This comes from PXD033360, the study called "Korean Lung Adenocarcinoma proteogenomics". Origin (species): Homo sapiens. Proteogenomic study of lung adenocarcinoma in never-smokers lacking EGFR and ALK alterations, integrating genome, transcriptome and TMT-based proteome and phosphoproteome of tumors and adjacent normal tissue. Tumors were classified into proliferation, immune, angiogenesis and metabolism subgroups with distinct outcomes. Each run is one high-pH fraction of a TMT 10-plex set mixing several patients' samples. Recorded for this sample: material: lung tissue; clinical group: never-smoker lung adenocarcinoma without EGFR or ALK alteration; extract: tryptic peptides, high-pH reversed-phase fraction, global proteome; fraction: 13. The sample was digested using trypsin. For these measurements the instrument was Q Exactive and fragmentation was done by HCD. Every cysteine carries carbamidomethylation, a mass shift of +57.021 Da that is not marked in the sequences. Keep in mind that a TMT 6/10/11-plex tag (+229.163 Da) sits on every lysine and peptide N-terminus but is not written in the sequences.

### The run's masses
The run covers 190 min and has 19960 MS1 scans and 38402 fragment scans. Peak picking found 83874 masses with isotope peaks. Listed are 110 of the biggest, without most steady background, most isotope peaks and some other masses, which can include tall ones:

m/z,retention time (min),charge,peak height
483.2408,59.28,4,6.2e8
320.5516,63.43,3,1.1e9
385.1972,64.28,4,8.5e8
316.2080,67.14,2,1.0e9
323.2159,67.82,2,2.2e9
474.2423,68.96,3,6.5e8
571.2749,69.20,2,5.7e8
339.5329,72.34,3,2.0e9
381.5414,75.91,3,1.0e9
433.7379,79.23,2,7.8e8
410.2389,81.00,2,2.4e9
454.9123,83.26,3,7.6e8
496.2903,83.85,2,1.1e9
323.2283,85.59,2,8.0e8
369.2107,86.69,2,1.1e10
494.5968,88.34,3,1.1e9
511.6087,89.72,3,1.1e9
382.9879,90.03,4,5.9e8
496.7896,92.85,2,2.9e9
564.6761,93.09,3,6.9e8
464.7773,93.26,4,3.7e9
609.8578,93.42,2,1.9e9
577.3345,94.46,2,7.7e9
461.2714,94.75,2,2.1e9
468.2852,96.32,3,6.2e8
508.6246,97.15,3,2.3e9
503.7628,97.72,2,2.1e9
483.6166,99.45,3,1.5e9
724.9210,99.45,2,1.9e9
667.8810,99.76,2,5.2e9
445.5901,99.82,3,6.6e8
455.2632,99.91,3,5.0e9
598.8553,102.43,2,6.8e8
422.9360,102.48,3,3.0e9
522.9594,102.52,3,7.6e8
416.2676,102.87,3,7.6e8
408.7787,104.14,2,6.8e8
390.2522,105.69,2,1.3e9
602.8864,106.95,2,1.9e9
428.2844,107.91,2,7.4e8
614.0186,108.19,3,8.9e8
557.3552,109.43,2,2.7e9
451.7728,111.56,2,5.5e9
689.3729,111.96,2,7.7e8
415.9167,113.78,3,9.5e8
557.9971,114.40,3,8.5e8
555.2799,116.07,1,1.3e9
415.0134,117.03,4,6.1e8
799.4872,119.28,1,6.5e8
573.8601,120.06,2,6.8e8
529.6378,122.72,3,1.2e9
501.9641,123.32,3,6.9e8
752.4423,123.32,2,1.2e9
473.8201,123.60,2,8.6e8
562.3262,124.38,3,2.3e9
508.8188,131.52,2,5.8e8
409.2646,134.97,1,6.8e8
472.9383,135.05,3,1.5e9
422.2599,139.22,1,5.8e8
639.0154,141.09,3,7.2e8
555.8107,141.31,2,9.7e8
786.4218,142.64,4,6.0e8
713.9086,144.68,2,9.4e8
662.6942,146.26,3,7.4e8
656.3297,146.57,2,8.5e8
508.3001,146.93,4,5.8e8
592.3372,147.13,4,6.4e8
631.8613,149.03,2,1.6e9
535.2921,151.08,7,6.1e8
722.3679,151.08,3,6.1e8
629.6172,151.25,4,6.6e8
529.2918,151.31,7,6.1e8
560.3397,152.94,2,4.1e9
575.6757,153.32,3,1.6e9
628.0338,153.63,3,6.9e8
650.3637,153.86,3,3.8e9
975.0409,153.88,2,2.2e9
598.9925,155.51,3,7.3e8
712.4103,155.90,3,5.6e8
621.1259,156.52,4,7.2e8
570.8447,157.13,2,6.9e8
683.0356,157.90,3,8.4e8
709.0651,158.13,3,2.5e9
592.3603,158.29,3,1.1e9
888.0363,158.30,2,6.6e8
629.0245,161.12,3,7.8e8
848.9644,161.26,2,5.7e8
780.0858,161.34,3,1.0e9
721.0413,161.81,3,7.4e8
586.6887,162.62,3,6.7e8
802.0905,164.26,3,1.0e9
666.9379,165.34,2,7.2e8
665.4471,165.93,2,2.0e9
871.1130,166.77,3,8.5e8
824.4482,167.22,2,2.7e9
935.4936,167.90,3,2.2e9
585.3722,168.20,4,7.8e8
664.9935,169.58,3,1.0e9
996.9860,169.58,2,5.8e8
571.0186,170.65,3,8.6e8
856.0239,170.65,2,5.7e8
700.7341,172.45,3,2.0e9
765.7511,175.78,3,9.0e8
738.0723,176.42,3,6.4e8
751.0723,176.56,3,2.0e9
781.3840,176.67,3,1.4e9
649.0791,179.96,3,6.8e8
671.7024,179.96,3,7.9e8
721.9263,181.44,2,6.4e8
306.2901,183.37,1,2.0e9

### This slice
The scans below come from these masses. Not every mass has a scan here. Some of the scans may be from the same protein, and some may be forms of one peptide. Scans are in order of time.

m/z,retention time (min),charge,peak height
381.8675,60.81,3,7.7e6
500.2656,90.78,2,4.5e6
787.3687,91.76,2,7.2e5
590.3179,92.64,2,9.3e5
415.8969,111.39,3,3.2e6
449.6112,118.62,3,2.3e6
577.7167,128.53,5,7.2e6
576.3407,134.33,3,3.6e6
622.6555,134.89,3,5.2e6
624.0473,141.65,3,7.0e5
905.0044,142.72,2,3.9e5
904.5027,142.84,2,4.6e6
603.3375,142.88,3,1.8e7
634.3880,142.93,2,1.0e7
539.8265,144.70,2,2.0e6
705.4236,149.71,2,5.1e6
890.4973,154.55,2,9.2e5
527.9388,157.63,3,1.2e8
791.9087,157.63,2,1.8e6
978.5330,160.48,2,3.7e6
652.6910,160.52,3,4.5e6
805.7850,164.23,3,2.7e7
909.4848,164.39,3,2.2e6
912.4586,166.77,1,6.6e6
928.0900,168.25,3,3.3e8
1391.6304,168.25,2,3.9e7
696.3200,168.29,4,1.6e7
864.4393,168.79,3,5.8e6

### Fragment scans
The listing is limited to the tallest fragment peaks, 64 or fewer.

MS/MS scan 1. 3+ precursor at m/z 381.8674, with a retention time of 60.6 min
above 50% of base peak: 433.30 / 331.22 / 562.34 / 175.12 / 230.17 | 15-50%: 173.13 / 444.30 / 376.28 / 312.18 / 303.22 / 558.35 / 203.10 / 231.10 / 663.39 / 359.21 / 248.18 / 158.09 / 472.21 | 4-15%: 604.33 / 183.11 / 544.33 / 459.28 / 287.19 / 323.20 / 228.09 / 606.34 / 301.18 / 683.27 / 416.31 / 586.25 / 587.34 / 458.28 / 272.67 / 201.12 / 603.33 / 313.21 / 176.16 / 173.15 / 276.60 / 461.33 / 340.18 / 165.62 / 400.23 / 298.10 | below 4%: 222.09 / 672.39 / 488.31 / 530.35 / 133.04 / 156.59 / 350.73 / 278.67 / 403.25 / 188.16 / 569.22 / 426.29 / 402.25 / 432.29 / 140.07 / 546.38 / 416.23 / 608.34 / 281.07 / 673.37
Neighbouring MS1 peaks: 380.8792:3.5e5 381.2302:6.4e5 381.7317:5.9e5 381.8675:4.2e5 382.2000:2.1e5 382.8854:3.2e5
Candidate sequences:
- TLNNCHR (prob. 99%)
From: Eosinophil cationic protein (RNASE3, P12724)
Labelled peaks: 331.22 b1, 175.12 y1, 230.17 tag ion, 444.30 b2, 312.18 y2, 303.22 a1, 558.35 b3, 158.09 y1-NH3, 472.21 y3, 228.09 y3-NH3²⁺, 683.27 y5-NH3, 416.31 a2, 586.25 y4, 672.39 b4, 530.35 a3, 133.04 imm(C(cam)), 156.59 y2²⁺, 569.22 y4-NH3, 426.29 b2-H2O

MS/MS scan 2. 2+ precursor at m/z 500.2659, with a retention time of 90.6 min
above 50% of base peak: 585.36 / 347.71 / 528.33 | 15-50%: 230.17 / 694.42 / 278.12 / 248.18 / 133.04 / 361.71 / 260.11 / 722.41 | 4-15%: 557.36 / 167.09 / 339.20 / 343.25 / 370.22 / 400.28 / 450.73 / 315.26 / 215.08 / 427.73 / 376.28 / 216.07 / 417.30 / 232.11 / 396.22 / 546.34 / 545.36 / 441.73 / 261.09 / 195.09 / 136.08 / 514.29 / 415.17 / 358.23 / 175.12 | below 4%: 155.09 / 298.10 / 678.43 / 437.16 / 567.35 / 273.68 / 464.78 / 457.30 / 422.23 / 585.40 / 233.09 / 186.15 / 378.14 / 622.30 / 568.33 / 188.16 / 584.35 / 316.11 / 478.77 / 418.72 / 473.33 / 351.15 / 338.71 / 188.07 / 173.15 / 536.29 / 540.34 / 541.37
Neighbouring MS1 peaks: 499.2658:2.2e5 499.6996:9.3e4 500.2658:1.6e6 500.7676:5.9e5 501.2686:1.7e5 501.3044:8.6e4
Candidate sequences:
- IGQGHCV (prob. 98%)
From: Fibrillin-1 (FBN1, P35555)
Labelled peaks: 585.36 b4, 528.33 b3, 230.17 tag ion, 694.42 a5, 278.12 y2, 133.04 imm(C(cam)), 361.71 b5²⁺, 260.11 y2-H2O, 722.41 b5, 557.36 a4, 343.25 b1, 400.28 b2, 315.26 a1, 441.73 b6²⁺, 415.17 y3, 567.35 b4-H2O, 568.33 b4-NH3

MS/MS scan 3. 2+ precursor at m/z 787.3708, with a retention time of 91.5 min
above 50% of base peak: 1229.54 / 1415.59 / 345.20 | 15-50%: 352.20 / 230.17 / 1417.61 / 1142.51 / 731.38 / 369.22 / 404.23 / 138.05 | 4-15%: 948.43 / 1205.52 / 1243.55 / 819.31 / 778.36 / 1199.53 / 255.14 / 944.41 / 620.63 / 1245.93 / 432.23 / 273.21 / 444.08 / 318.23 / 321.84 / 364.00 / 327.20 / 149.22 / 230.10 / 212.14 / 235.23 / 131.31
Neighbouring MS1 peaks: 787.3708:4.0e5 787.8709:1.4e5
Candidate sequences:
- DSPTTCGPCPPR (prob. 99%)
From: Tumor necrosis factor receptor superfamily member 6B (TNFRSF6B, O95407)
Labelled peaks: 1229.54 y11, 345.20 b1, 352.20 y3-NH3, 230.17 tag ion, 1142.51 y10, 731.38 b5, 369.22 y3, 404.23 a2, 948.43 b7, 1205.52 b9, 778.36 p-H2O²⁺, 255.14 y2-NH3, 944.41 y8, 432.23 b2

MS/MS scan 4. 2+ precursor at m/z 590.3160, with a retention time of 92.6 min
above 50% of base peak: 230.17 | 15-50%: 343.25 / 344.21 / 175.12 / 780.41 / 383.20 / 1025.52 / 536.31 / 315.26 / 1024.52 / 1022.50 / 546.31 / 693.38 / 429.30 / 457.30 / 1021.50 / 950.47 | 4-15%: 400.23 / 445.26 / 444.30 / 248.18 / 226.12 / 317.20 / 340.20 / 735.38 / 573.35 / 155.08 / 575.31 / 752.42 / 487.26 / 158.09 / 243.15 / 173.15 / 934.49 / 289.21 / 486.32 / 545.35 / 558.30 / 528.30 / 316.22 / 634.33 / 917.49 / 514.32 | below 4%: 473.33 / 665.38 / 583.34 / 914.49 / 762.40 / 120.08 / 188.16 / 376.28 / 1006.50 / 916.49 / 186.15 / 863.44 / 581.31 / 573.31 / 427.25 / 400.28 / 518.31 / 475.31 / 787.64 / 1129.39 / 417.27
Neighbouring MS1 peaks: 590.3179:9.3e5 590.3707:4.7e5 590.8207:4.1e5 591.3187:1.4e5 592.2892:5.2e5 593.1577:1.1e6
Candidate sequences:
- SQTFSPGAR (prob. 90%)
From: Protein WWC3 (WWC3, Q9ULE0)
Labelled peaks: 230.17 tag ion, 175.12 y1, 780.41 b5, 383.20 y4-NH3, 546.31 b3, 693.38 b4, 400.23 y4, 445.26 b2, 226.12 PGA internal, 317.20 b1, 735.38 y7, 752.42 a5, 487.26 y5, 158.09 y1-NH3, 934.49 b7, 289.21 a1, 528.30 b3-H2O, 634.33 y6, 665.38 a4, 762.40 b5-H2O, 120.08 imm(F), 863.44 y8, 581.31 p-H2O²⁺, 427.25 b2-H2O, 518.31 a3, 417.27 a2

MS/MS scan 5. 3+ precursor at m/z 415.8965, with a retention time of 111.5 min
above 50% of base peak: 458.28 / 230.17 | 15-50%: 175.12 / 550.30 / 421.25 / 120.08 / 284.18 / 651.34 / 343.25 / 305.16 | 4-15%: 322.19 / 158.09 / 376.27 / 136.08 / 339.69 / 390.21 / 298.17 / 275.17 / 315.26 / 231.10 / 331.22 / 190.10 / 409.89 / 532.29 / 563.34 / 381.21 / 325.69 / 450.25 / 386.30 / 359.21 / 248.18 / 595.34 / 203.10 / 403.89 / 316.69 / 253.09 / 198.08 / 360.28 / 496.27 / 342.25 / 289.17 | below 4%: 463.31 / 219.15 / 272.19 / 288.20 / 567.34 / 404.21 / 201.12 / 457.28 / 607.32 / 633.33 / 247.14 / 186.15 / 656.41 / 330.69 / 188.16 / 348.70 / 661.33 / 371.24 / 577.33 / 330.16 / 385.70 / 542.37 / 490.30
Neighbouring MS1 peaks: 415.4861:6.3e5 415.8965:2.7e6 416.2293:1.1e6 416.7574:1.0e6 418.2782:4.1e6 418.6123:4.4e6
Candidate sequences:
- LDHTEVFR (prob. 99%)
From: Myotubularin-related protein 5 (SBF1, O95248)
Labelled peaks: 458.28 b2, 230.17 tag ion, 175.12 y1, 550.30 y4, 421.25 y3, 120.08 imm(F), 651.34 y5, 343.25 b1, 305.16 y2-NH3, 322.19 y2, 158.09 y1-NH3, 339.69 b4-H2O²⁺, 298.17 b3²⁺, 315.26 a1, 231.10 TE internal, 409.89 p-H2O³⁺, 532.29 y4-H2O, 595.34 b3, 203.10 TE-CO internal, 253.09 DH internal, 289.17 b3-H2O²⁺, 219.15 VF-CO internal, 567.34 a3, 404.21 b5-H2O²⁺, 633.33 y5-H2O, 247.14 VF internal, 348.70 b4²⁺, 577.33 b3-H2O, 330.16 TEV internal, 385.70 y6-H2O²⁺

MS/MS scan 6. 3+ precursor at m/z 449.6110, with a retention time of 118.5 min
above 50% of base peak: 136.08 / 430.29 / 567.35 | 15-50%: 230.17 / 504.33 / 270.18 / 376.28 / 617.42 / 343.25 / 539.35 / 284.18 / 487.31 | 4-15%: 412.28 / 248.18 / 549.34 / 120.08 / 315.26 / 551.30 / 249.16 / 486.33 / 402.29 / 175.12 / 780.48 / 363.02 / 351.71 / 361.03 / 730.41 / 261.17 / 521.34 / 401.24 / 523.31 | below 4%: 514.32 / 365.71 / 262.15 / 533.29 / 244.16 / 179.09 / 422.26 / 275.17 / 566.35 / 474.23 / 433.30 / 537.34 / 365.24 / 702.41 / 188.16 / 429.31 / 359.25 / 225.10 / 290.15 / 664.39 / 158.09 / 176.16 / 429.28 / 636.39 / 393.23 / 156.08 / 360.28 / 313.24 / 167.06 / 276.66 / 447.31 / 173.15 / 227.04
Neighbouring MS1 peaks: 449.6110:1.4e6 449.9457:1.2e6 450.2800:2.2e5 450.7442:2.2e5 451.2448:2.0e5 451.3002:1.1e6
Candidate sequences:
- LSHYLQK (prob. 99%)
From: CTP synthase 1 (CTPS1, P17812)
Labelled peaks: 136.08 imm(Y), 430.29 b2, 567.35 b3, 230.17 tag ion, 504.33 y2, 376.28 y1, 617.42 y3, 343.25 b1, 539.35 a3, 284.18 b3²⁺, 487.31 y2-NH3, 412.28 b2-H2O, 549.34 b3-H2O, 315.26 a1, 486.33 y2-H2O, 402.29 a2, 780.48 y4, 730.41 b4, 365.71 b4²⁺, 244.16 y2-NH3²⁺, 275.17 b3-H2O²⁺, 702.41 a4, 359.25 y1-NH3, 225.10 SH internal

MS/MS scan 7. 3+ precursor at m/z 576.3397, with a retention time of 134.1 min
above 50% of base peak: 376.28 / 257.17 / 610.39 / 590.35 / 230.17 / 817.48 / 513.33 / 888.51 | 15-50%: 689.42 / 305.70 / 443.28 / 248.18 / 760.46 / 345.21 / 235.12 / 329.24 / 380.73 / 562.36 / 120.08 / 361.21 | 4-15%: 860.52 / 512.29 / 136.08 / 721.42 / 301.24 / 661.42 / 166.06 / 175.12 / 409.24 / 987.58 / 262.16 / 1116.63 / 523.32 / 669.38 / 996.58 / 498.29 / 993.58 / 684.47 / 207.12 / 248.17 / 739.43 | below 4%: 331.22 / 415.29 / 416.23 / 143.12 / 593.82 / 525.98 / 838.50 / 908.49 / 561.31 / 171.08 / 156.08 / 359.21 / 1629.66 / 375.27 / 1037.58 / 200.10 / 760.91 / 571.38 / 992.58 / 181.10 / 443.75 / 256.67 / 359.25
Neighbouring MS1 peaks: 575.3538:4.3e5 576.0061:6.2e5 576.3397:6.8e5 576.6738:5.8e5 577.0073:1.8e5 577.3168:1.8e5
Candidate sequences: no peptide assigned

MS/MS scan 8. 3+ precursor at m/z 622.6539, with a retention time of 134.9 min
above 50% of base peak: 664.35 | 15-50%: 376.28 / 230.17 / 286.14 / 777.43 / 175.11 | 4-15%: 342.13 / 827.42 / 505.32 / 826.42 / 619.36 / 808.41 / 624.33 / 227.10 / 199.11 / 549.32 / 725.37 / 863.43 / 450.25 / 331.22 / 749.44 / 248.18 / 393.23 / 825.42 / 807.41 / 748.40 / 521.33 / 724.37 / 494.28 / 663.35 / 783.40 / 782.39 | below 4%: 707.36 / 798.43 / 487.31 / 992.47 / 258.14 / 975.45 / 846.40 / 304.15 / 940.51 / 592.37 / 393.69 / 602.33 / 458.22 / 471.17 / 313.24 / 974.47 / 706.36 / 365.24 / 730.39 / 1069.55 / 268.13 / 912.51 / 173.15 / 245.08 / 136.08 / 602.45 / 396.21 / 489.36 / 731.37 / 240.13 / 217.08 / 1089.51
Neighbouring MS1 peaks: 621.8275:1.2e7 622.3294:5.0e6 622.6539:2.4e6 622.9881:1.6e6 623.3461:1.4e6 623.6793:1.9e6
Candidate sequences:
- YGVDIPEDENEK (prob. 99%)
From: Interferon-induced GTP-binding protein Mx1 (MX1, P20591)
Labelled peaks: 664.35 b4, 376.28 y1, 230.17 tag ion, 777.43 b5, 342.13 PED internal, 505.32 y2, 619.36 y3, 227.10 PE internal, 199.11 PE-CO internal, 549.32 b3, 863.43 y5, 450.25 b2, 749.44 a5, 393.23 b1, 748.40 y4, 521.33 a3, 487.31 y2-H2O, 992.47 y6, 975.45 y6-NH3, 846.40 y5-NH3, 602.33 y3-NH3, 471.17 PEDE internal, 974.47 y6-H2O, 365.24 a1, 730.39 y4-H2O, 245.08 ED internal, 136.08 imm(Y), 731.37 y4-NH3, 217.08 ED-CO internal

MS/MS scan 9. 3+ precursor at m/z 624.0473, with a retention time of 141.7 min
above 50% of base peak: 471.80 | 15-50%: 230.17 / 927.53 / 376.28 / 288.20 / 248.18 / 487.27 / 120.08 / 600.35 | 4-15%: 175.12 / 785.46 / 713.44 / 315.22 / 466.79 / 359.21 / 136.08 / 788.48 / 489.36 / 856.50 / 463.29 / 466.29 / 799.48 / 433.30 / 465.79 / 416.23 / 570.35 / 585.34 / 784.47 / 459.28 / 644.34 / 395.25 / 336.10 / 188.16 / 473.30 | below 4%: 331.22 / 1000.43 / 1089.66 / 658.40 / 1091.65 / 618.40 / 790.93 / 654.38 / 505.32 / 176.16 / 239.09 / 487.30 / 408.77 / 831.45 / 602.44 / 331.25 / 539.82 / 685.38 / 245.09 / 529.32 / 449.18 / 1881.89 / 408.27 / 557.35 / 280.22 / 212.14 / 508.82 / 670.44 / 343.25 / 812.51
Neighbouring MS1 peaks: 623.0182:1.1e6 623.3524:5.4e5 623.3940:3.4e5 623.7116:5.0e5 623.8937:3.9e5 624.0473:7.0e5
Candidate sequences:
- EGAIIVDPARELK at M+1 (prob. 99%)
From: Protein unc-45 homolog A (UNC45A, Q9H3U1)
Labelled peaks: 471.80 y6²⁺, 230.17 tag ion, 927.53 b7, 376.28 y1, 487.27 b3, 600.35 b4, 713.44 b5, 359.21 b1, 489.36 y2, 463.29 y6-NH3²⁺, 416.23 b2, 459.28 a3, 331.22 a1, 618.40 y3, 529.32 y7²⁺, 812.51 b6

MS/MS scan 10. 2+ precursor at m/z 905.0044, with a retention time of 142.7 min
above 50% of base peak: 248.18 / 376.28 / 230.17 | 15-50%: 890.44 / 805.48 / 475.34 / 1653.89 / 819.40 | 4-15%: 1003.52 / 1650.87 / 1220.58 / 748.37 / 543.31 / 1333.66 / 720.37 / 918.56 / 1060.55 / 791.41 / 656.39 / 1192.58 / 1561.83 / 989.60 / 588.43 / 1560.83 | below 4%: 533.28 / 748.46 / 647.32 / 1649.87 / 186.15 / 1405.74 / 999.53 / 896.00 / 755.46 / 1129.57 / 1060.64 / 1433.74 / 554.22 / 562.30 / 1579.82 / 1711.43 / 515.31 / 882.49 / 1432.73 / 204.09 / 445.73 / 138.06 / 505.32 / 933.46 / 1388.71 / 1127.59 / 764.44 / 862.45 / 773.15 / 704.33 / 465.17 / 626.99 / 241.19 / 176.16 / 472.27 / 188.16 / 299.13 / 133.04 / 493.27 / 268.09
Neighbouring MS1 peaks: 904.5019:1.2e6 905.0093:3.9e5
Candidate sequences:
- EHVDRHGCIVK at M+1 (prob. 98%)
From: Potassium voltage-gated channel subfamily KQT member 2 (KCNQ2, O43526)
Labelled peaks: 376.28 y1, 230.17 tag ion, 805.48 y5, 475.34 y2, 1003.52 b6, 1220.58 b8, 1333.66 b9, 1060.55 b7, 1192.58 a8, 588.43 y3, 748.46 y4, 896.00 p-NH3²⁺, 1433.74 b10 13C, 1432.73 b10, 133.04 imm(C(cam))

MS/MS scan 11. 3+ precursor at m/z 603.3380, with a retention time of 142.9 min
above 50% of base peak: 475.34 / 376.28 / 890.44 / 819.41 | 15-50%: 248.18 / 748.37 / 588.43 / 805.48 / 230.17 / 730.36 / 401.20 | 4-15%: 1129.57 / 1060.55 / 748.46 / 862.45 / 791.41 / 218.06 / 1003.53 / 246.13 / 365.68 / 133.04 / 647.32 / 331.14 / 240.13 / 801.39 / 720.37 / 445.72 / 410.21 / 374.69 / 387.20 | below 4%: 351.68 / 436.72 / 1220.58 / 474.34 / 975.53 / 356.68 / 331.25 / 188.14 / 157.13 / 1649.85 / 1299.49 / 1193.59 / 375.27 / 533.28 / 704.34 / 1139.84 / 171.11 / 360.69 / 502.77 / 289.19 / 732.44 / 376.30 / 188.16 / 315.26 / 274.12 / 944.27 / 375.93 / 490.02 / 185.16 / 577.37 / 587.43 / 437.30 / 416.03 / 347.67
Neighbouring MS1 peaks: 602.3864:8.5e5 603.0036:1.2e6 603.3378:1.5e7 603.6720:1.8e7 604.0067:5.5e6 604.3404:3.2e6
Candidate sequences:
- EHVDRHGCIVK (prob. 95%)
From: Potassium voltage-gated channel subfamily KQT member 2 (KCNQ2, O43526)
Labelled peaks: 475.34 y2, 376.28 y1, 588.43 y3, 805.48 y5, 230.17 tag ion, 1060.55 b7, 748.46 y4, 1003.53 b6, 133.04 imm(C(cam)), 331.14 GCI internal, 1220.58 b8, 975.53 a6

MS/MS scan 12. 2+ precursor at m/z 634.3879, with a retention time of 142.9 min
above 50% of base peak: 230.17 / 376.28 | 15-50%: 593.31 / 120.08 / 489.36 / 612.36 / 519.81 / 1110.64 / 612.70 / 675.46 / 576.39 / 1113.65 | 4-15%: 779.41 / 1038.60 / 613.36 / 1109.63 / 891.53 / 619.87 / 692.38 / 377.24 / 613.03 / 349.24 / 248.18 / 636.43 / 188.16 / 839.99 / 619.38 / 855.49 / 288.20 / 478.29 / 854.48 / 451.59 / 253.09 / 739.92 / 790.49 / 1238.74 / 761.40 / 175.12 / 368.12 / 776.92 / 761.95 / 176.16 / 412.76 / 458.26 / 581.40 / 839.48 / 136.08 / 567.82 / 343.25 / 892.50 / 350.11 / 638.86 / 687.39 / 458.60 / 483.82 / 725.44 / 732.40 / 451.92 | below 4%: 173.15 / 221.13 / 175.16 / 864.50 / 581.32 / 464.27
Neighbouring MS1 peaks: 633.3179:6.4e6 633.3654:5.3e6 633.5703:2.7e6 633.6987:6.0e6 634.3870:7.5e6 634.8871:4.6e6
Candidate sequences:
- FTDVSIK (prob. 99%)
From: Interferon-induced GTP-binding protein Mx1 (MX1, P20591)
Labelled peaks: 230.17 tag ion, 376.28 y1, 593.31 b3, 120.08 imm(F), 489.36 y2, 675.46 y4, 576.39 y3, 779.41 b5, 891.53 y6, 692.38 b4, 377.24 b1, 349.24 a1, 478.29 b2, 790.49 y5, 761.40 b5-H2O, 892.50 b6, 864.50 a6

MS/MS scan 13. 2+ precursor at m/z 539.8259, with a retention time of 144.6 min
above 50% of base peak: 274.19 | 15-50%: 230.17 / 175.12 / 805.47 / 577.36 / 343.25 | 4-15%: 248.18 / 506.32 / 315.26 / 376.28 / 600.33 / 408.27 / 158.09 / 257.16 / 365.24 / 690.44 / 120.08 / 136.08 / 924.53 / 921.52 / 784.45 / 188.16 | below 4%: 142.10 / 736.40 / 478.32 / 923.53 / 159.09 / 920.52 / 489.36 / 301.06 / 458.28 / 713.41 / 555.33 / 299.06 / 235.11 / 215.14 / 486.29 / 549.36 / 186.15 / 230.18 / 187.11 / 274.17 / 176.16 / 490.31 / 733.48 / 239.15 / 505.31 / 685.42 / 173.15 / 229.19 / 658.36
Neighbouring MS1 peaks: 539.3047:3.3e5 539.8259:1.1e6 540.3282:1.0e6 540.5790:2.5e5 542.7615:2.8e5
Candidate sequences:
- LYALDVR (prob. 95%)
From: Pre-mRNA cleavage complex 2 protein Pcf11 (PCF11, O94913)
Labelled peaks: 274.19 y2, 230.17 tag ion, 175.12 y1, 805.47 b5, 577.36 b3, 343.25 b1, 506.32 b2, 315.26 a1, 158.09 y1-NH3, 257.16 y2-NH3, 690.44 b4, 136.08 imm(Y), 736.40 y6, 478.32 a2, 235.11 YA internal, 549.36 a3

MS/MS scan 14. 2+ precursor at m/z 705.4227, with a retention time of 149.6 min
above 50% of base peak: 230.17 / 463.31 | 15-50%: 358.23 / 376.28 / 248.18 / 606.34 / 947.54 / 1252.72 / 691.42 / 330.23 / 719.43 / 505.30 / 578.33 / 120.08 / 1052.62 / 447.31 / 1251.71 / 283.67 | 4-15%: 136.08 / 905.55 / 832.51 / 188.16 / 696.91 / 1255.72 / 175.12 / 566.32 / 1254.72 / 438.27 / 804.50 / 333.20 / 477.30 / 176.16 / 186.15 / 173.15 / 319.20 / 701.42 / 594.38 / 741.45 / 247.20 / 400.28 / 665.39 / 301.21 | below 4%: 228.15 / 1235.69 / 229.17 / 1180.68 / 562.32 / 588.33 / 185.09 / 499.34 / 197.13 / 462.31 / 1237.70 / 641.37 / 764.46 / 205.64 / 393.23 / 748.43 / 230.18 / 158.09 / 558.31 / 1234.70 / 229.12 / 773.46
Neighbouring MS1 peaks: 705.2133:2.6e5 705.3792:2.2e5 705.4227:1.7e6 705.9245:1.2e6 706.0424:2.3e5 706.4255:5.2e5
Candidate sequences:
- QFTILDSK (prob. 99%)
From: Cyclic GMP-AMP phosphodiesterase SMPDL3A (SMPDL3A, Q92484)
Labelled peaks: 230.17 tag ion, 463.31 y2, 358.23 b1, 376.28 y1, 606.34 b3, 947.54 b6, 691.42 y4, 330.23 a1, 719.43 b4, 505.30 b2, 578.33 y3, 120.08 imm(F), 1052.62 y7, 905.55 y6, 832.51 b5, 696.91 p-NH3²⁺, 804.50 y5, 477.30 a2, 701.42 b4-H2O, 588.33 b3-H2O, 229.12 LD internal

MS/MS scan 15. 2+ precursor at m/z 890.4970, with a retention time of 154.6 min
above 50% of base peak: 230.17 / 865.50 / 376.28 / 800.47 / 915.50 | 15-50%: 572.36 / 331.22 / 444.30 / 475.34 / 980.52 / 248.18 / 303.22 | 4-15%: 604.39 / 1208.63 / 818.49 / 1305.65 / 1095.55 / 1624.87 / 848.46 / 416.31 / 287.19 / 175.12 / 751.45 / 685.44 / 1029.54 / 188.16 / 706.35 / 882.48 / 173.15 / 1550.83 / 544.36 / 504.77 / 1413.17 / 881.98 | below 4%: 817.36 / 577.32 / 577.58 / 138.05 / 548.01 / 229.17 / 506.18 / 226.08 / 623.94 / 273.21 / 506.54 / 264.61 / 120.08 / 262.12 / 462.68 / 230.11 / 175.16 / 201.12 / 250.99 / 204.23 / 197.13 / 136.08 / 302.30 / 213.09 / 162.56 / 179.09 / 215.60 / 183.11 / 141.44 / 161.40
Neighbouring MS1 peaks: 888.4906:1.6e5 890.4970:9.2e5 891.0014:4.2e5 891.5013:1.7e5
Candidate sequences:
- TLQLDN[Deamidated]NFEVK (prob. 99%)
From: Pre-mRNA-processing factor 19 (PRPF19, Q9UMS4)
Labelled peaks: 230.17 tag ion, 865.50 y5, 376.28 y1, 800.47 b5, 915.50 b6, 572.36 b3, 331.22 b1, 444.30 b2, 475.34 y2, 980.52 y6, 303.22 a1, 604.39 y3, 1208.63 y8, 1305.65 b9, 1095.55 y7, 848.46 y5-NH3, 416.31 a2, 751.45 y4, 685.44 b4, 1029.54 b7, 882.48 p-NH3²⁺ 13C, 544.36 a3, 881.98 p-NH3²⁺, 506.18 N[Deamidated]NFE internal, 120.08 imm(F), 262.12 NF internal

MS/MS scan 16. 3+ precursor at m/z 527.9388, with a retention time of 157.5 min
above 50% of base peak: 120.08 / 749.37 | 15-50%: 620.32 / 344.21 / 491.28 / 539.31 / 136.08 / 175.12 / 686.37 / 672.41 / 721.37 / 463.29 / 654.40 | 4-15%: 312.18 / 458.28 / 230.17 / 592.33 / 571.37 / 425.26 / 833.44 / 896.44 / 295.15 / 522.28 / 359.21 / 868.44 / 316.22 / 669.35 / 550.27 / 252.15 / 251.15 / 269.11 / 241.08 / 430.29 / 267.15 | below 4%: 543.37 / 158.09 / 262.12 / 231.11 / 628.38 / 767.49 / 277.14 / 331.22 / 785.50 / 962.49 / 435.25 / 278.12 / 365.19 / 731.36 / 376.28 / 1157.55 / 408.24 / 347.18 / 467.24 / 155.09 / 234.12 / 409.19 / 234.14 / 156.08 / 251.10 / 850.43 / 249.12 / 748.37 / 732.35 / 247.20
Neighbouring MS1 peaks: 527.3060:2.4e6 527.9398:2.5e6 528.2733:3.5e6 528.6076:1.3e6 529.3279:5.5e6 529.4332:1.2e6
Candidate sequences:
- NFEEFFNLHR (prob. 99%)
From: Interferon-induced GTP-binding protein Mx1 (MX1, P20591)
Labelled peaks: 120.08 imm(F), 749.37 b4, 620.32 b3, 344.21 b1, 491.28 b2, 539.31 y4, 175.12 y1, 686.37 y5, 721.37 a4, 463.29 a2, 312.18 y2, 230.17 tag ion, 592.33 a3, 425.26 y3, 833.44 y6, 896.44 b5, 295.15 y2-NH3, 522.28 y4-NH3, 868.44 a5, 316.22 a1, 669.35 y5-NH3, 251.15 LH internal, 158.09 y1-NH3, 262.12 FN internal, 962.49 y7, 365.19 NLH internal, 731.36 b4-H2O, 1157.55 b7, 408.24 y3-NH3, 234.12 FN-CO internal, 409.19 FFN internal, 732.35 b4-NH3

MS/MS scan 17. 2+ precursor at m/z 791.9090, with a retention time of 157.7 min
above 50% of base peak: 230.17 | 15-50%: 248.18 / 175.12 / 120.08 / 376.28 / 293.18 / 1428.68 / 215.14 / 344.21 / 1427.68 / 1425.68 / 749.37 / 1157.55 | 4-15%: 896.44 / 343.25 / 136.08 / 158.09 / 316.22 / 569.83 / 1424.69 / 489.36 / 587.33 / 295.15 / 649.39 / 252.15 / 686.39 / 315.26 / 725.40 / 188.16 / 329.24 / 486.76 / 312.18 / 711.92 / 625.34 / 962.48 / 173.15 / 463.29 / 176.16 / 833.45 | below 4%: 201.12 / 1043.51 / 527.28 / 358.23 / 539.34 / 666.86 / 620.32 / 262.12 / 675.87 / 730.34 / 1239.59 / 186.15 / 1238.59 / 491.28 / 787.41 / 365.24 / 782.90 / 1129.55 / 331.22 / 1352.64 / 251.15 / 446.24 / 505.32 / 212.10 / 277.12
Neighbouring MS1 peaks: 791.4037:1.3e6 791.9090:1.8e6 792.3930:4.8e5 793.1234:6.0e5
Candidate sequences:
- NFEEFFNLHR at M+1 (prob. 99%)
From: Interferon-induced GTP-binding protein Mx1 (MX1, P20591)
Labelled peaks: 230.17 tag ion, 175.12 y1, 120.08 imm(F), 344.21 b1, 749.37 b4, 1157.55 b7, 896.44 b5, 158.09 y1-NH3, 316.22 a1, 295.15 y2-NH3, 312.18 y2, 962.48 y7, 463.29 a2, 833.45 y6, 1043.51 b6, 620.32 b3, 1239.59 y9 13C, 1238.59 y9, 491.28 b2, 1129.55 a7

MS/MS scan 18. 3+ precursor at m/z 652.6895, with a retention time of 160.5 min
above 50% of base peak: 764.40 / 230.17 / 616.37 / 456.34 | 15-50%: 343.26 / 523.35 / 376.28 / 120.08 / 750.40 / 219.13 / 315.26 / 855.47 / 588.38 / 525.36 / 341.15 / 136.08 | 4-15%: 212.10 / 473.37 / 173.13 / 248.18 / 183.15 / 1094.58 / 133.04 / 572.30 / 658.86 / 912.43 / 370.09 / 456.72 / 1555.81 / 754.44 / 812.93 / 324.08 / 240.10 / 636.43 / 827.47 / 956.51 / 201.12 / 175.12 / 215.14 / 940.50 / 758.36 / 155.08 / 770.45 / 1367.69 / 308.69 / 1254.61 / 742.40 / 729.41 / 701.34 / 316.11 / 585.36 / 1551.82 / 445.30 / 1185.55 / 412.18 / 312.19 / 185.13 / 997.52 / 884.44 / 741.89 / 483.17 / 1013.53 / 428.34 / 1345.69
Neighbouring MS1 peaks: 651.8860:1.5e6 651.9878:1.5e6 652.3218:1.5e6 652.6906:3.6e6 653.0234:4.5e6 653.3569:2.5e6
Candidate sequences:
- ILCPGGEGFRPNPITV (prob. 99%)
From: Fibrillin-1 (FBN1, P35555)
Labelled peaks: 764.40 b12²⁺, 230.17 tag ion, 616.37 b3, 456.34 b2, 343.26 b1, 120.08 imm(F), 219.13 y2, 315.26 a1, 588.38 a3, 341.15 PGGE internal, 212.10 PN internal, 133.04 imm(C(cam)), 658.86 b10²⁺, 812.93 b13²⁺, 827.47 b6, 956.51 b7, 201.12 y2-H2O, 215.14 IT internal, 155.08 PG internal, 770.45 b5, 312.19 PIT internal, 1013.53 b8, 428.34 a2

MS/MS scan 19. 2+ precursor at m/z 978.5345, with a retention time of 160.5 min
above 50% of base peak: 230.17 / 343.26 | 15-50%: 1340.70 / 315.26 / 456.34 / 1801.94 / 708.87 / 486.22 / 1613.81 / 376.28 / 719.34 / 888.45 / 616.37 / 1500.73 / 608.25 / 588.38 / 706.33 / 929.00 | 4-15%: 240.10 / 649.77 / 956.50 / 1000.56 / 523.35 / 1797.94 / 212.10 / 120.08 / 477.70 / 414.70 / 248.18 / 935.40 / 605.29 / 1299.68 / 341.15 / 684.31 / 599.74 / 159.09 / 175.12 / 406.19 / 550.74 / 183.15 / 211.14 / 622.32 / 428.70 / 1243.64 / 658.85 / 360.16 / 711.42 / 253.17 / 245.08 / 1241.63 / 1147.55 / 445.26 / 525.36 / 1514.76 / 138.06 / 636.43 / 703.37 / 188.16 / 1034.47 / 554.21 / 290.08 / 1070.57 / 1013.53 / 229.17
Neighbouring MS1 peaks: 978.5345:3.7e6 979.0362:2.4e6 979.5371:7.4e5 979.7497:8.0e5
The same neutral mass as scan 18, in a different charge state and at about the same time. Recurring here: scan 18's b1, b2, b3, b7, b8 and b10²⁺.
Candidate sequences:
- ILCPGGEGFRPNPITV (prob. 85%)
From: Fibrillin-1 (FBN1, P35555)
Labelled peaks: 230.17 tag ion, 343.26 b1, 1340.70 y13, 315.26 a1, 456.34 b2, 1613.81 y15, 616.37 b3, 1500.73 y14, 588.38 a3, 956.50 b7, 1000.56 y9, 212.10 PGG internal, 120.08 imm(F), 1299.68 b10-NH3, 341.15 PGGE internal, 1243.64 y12, 658.85 b10²⁺, 1013.53 b8

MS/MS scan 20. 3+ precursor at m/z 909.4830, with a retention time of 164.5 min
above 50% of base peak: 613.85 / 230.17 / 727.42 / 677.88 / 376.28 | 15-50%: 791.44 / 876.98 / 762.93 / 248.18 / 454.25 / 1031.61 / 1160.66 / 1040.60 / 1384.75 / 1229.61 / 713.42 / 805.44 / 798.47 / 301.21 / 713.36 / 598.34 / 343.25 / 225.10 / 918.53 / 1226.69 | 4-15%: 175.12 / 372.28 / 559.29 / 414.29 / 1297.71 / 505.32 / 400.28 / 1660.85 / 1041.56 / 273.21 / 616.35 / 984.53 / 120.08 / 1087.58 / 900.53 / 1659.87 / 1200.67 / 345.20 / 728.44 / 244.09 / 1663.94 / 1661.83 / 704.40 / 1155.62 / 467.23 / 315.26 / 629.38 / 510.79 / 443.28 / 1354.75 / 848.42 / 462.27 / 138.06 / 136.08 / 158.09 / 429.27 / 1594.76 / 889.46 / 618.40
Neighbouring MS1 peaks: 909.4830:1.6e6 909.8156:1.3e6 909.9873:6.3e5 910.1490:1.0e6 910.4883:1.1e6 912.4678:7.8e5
Candidate sequences:
- AQNAIAGEGMGISHELITLEISSR (prob. 99%)
From: Interferon-induced GTP-binding protein Mx1 (MX1, P20591)
Labelled peaks: 230.17 tag ion, 1031.61 y9, 1160.66 y10, 1384.75 y12, 1229.61 b11, 805.44 y7, 798.47 b6, 301.21 b1, 918.53 y8, 175.12 y1, 1297.71 y11, 1041.56 b9, 273.21 a1, 984.53 b8, 244.09 GEG internal, 704.40 y6, 467.23 ISHE internal, 848.42 b15²⁺, 462.27 y4, 158.09 y1-NH3, 429.27 b2

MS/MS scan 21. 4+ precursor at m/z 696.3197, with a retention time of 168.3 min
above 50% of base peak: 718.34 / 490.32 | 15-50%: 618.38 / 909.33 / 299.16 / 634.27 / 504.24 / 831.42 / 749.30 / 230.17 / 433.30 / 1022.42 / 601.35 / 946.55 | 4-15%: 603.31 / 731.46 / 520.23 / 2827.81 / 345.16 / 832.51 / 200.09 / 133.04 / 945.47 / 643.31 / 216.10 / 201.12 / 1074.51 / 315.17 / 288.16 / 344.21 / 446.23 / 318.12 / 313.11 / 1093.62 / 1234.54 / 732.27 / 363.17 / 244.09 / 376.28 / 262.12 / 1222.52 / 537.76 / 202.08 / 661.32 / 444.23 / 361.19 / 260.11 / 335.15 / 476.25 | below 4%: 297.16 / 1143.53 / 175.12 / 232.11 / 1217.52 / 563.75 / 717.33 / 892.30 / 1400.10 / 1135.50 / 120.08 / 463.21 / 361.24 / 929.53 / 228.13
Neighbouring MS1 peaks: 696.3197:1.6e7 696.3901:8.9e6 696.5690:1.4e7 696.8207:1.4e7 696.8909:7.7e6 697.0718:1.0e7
Candidate sequences:
- NCVDINECVLNSLLCDNGQCR (prob. 99%)
From: Fibrillin-1 (FBN1, P35555)
Labelled peaks: 718.34 b4, 909.33 y7, 634.27 y5, 504.24 b2, 831.42 b5, 749.30 y6, 230.17 tag ion, 1022.42 y8, 603.31 b3, 520.23 y4, 133.04 imm(C(cam)), 945.47 b6, 216.10 NE-CO internal, 201.12 SL internal, 1074.51 b7, 315.17 LNS internal, 344.21 b1, 318.12 y2-NH3, 1234.54 b8, 732.27 y6-NH3, 244.09 NE internal, 1222.52 y10, 202.08 NS internal, 260.11 CV internal, 335.15 y2, 476.25 a2, 297.16 LNS-H2O internal, 175.12 y1, 232.11 CV-CO internal, 1217.52 b8-NH3, 892.30 y7-NH3, 1135.50 y9, 463.21 y3, 228.13 IN internal

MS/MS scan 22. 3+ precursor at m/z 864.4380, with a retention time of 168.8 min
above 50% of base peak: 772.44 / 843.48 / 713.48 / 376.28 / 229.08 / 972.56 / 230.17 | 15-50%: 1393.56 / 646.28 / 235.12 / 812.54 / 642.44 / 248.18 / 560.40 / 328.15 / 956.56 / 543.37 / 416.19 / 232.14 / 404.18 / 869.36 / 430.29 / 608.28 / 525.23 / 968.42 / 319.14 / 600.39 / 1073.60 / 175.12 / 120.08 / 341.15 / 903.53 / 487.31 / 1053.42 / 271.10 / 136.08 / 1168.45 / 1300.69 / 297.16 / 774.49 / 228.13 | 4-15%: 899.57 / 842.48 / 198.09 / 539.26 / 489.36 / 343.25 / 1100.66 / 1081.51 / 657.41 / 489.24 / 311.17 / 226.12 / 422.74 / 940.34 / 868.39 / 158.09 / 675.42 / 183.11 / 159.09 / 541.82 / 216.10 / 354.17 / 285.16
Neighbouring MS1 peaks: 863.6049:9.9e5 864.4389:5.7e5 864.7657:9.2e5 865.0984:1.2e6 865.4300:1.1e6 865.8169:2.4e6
Candidate sequences:
- TVGLGDAISAEGLFYSEVHPHY (prob. 99%)
From: ADP-dependent glucokinase (ADPGK, Q9BRR6)
Labelled peaks: 772.44 b6, 843.48 b7, 230.17 tag ion, 956.56 b8, 416.19 y3, 430.29 b2, 319.14 y2, 600.39 b4, 120.08 imm(F), 487.31 b3, 136.08 imm(Y), 1300.69 b12, 228.13 GLG internal, 1081.51 y20²⁺, 657.41 b5, 868.39 y7

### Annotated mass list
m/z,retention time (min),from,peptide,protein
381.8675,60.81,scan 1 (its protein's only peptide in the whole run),TLNNCHR,RNASE3 (rests on one peptide)
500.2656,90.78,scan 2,IGQGHCV,FBN1
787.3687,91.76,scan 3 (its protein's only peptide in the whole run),DSPTTCGPCPPR,TNFRSF6B (rests on one peptide)
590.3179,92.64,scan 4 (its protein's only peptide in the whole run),SQTFSPGAR,WWC3 (rests on one peptide)
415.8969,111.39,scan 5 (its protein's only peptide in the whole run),LDHTEVFR,SBF1 (rests on one peptide)
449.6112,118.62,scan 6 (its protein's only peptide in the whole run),LSHYLQK,CTPS1 (rests on one peptide)
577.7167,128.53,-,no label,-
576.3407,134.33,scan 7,no label,-
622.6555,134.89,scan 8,YGVDIPEDENEK,MX1
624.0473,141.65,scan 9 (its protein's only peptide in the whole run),EGAIIVDPARELK at M+1,UNC45A (rests on one peptide)
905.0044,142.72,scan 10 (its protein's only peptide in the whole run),EHVDRHGCIVK at M+1,KCNQ2 (rests on one peptide)
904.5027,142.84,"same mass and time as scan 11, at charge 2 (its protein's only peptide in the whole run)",EHVDRHGCIVK,KCNQ2 (rests on one peptide)
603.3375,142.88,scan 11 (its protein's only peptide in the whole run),EHVDRHGCIVK,KCNQ2 (rests on one peptide)
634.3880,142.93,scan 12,FTDVSIK,MX1
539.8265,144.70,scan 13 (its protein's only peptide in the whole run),LYALDVR,PCF11 (rests on one peptide)
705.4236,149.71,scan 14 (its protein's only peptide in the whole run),QFTILDSK,SMPDL3A (rests on one peptide)
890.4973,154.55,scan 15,TLQLDN[Deamidated]NFEVK,PRPF19
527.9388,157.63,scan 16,NFEEFFNLHR,MX1
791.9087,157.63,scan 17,NFEEFFNLHR at M+1,MX1
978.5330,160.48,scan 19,ILCPGGEGFRPNPITV,FBN1
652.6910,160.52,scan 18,ILCPGGEGFRPNPITV,FBN1
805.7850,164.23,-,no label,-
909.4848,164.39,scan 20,AQNAIAGEGMGISHELITLEISSR,MX1
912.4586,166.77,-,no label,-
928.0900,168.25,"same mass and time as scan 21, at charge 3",NCVDINECVLNSLLCDNGQCR,FBN1
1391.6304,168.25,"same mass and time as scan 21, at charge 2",NCVDINECVLNSLLCDNGQCR,FBN1
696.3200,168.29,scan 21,NCVDINECVLNSLLCDNGQCR,FBN1
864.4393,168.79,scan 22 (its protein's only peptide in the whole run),TVGLGDAISAEGLFYSEVHPHY,ADPGK (rests on one peptide)

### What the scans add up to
- Scans 2, 18, 19 and 21: 3 peptides of Fibrillin-1 (FBN1, P35555). These scans cover residues 762-782, 1587-1602 and 2681-2687 of its 2871 residues.
- Scans 8, 12, 16, 17 and 20: 4 peptides of Interferon-induced GTP-binding protein Mx1 (MX1, P20591). These scans cover residues 146-169, 360-371 and 484-500 of its 662 residues.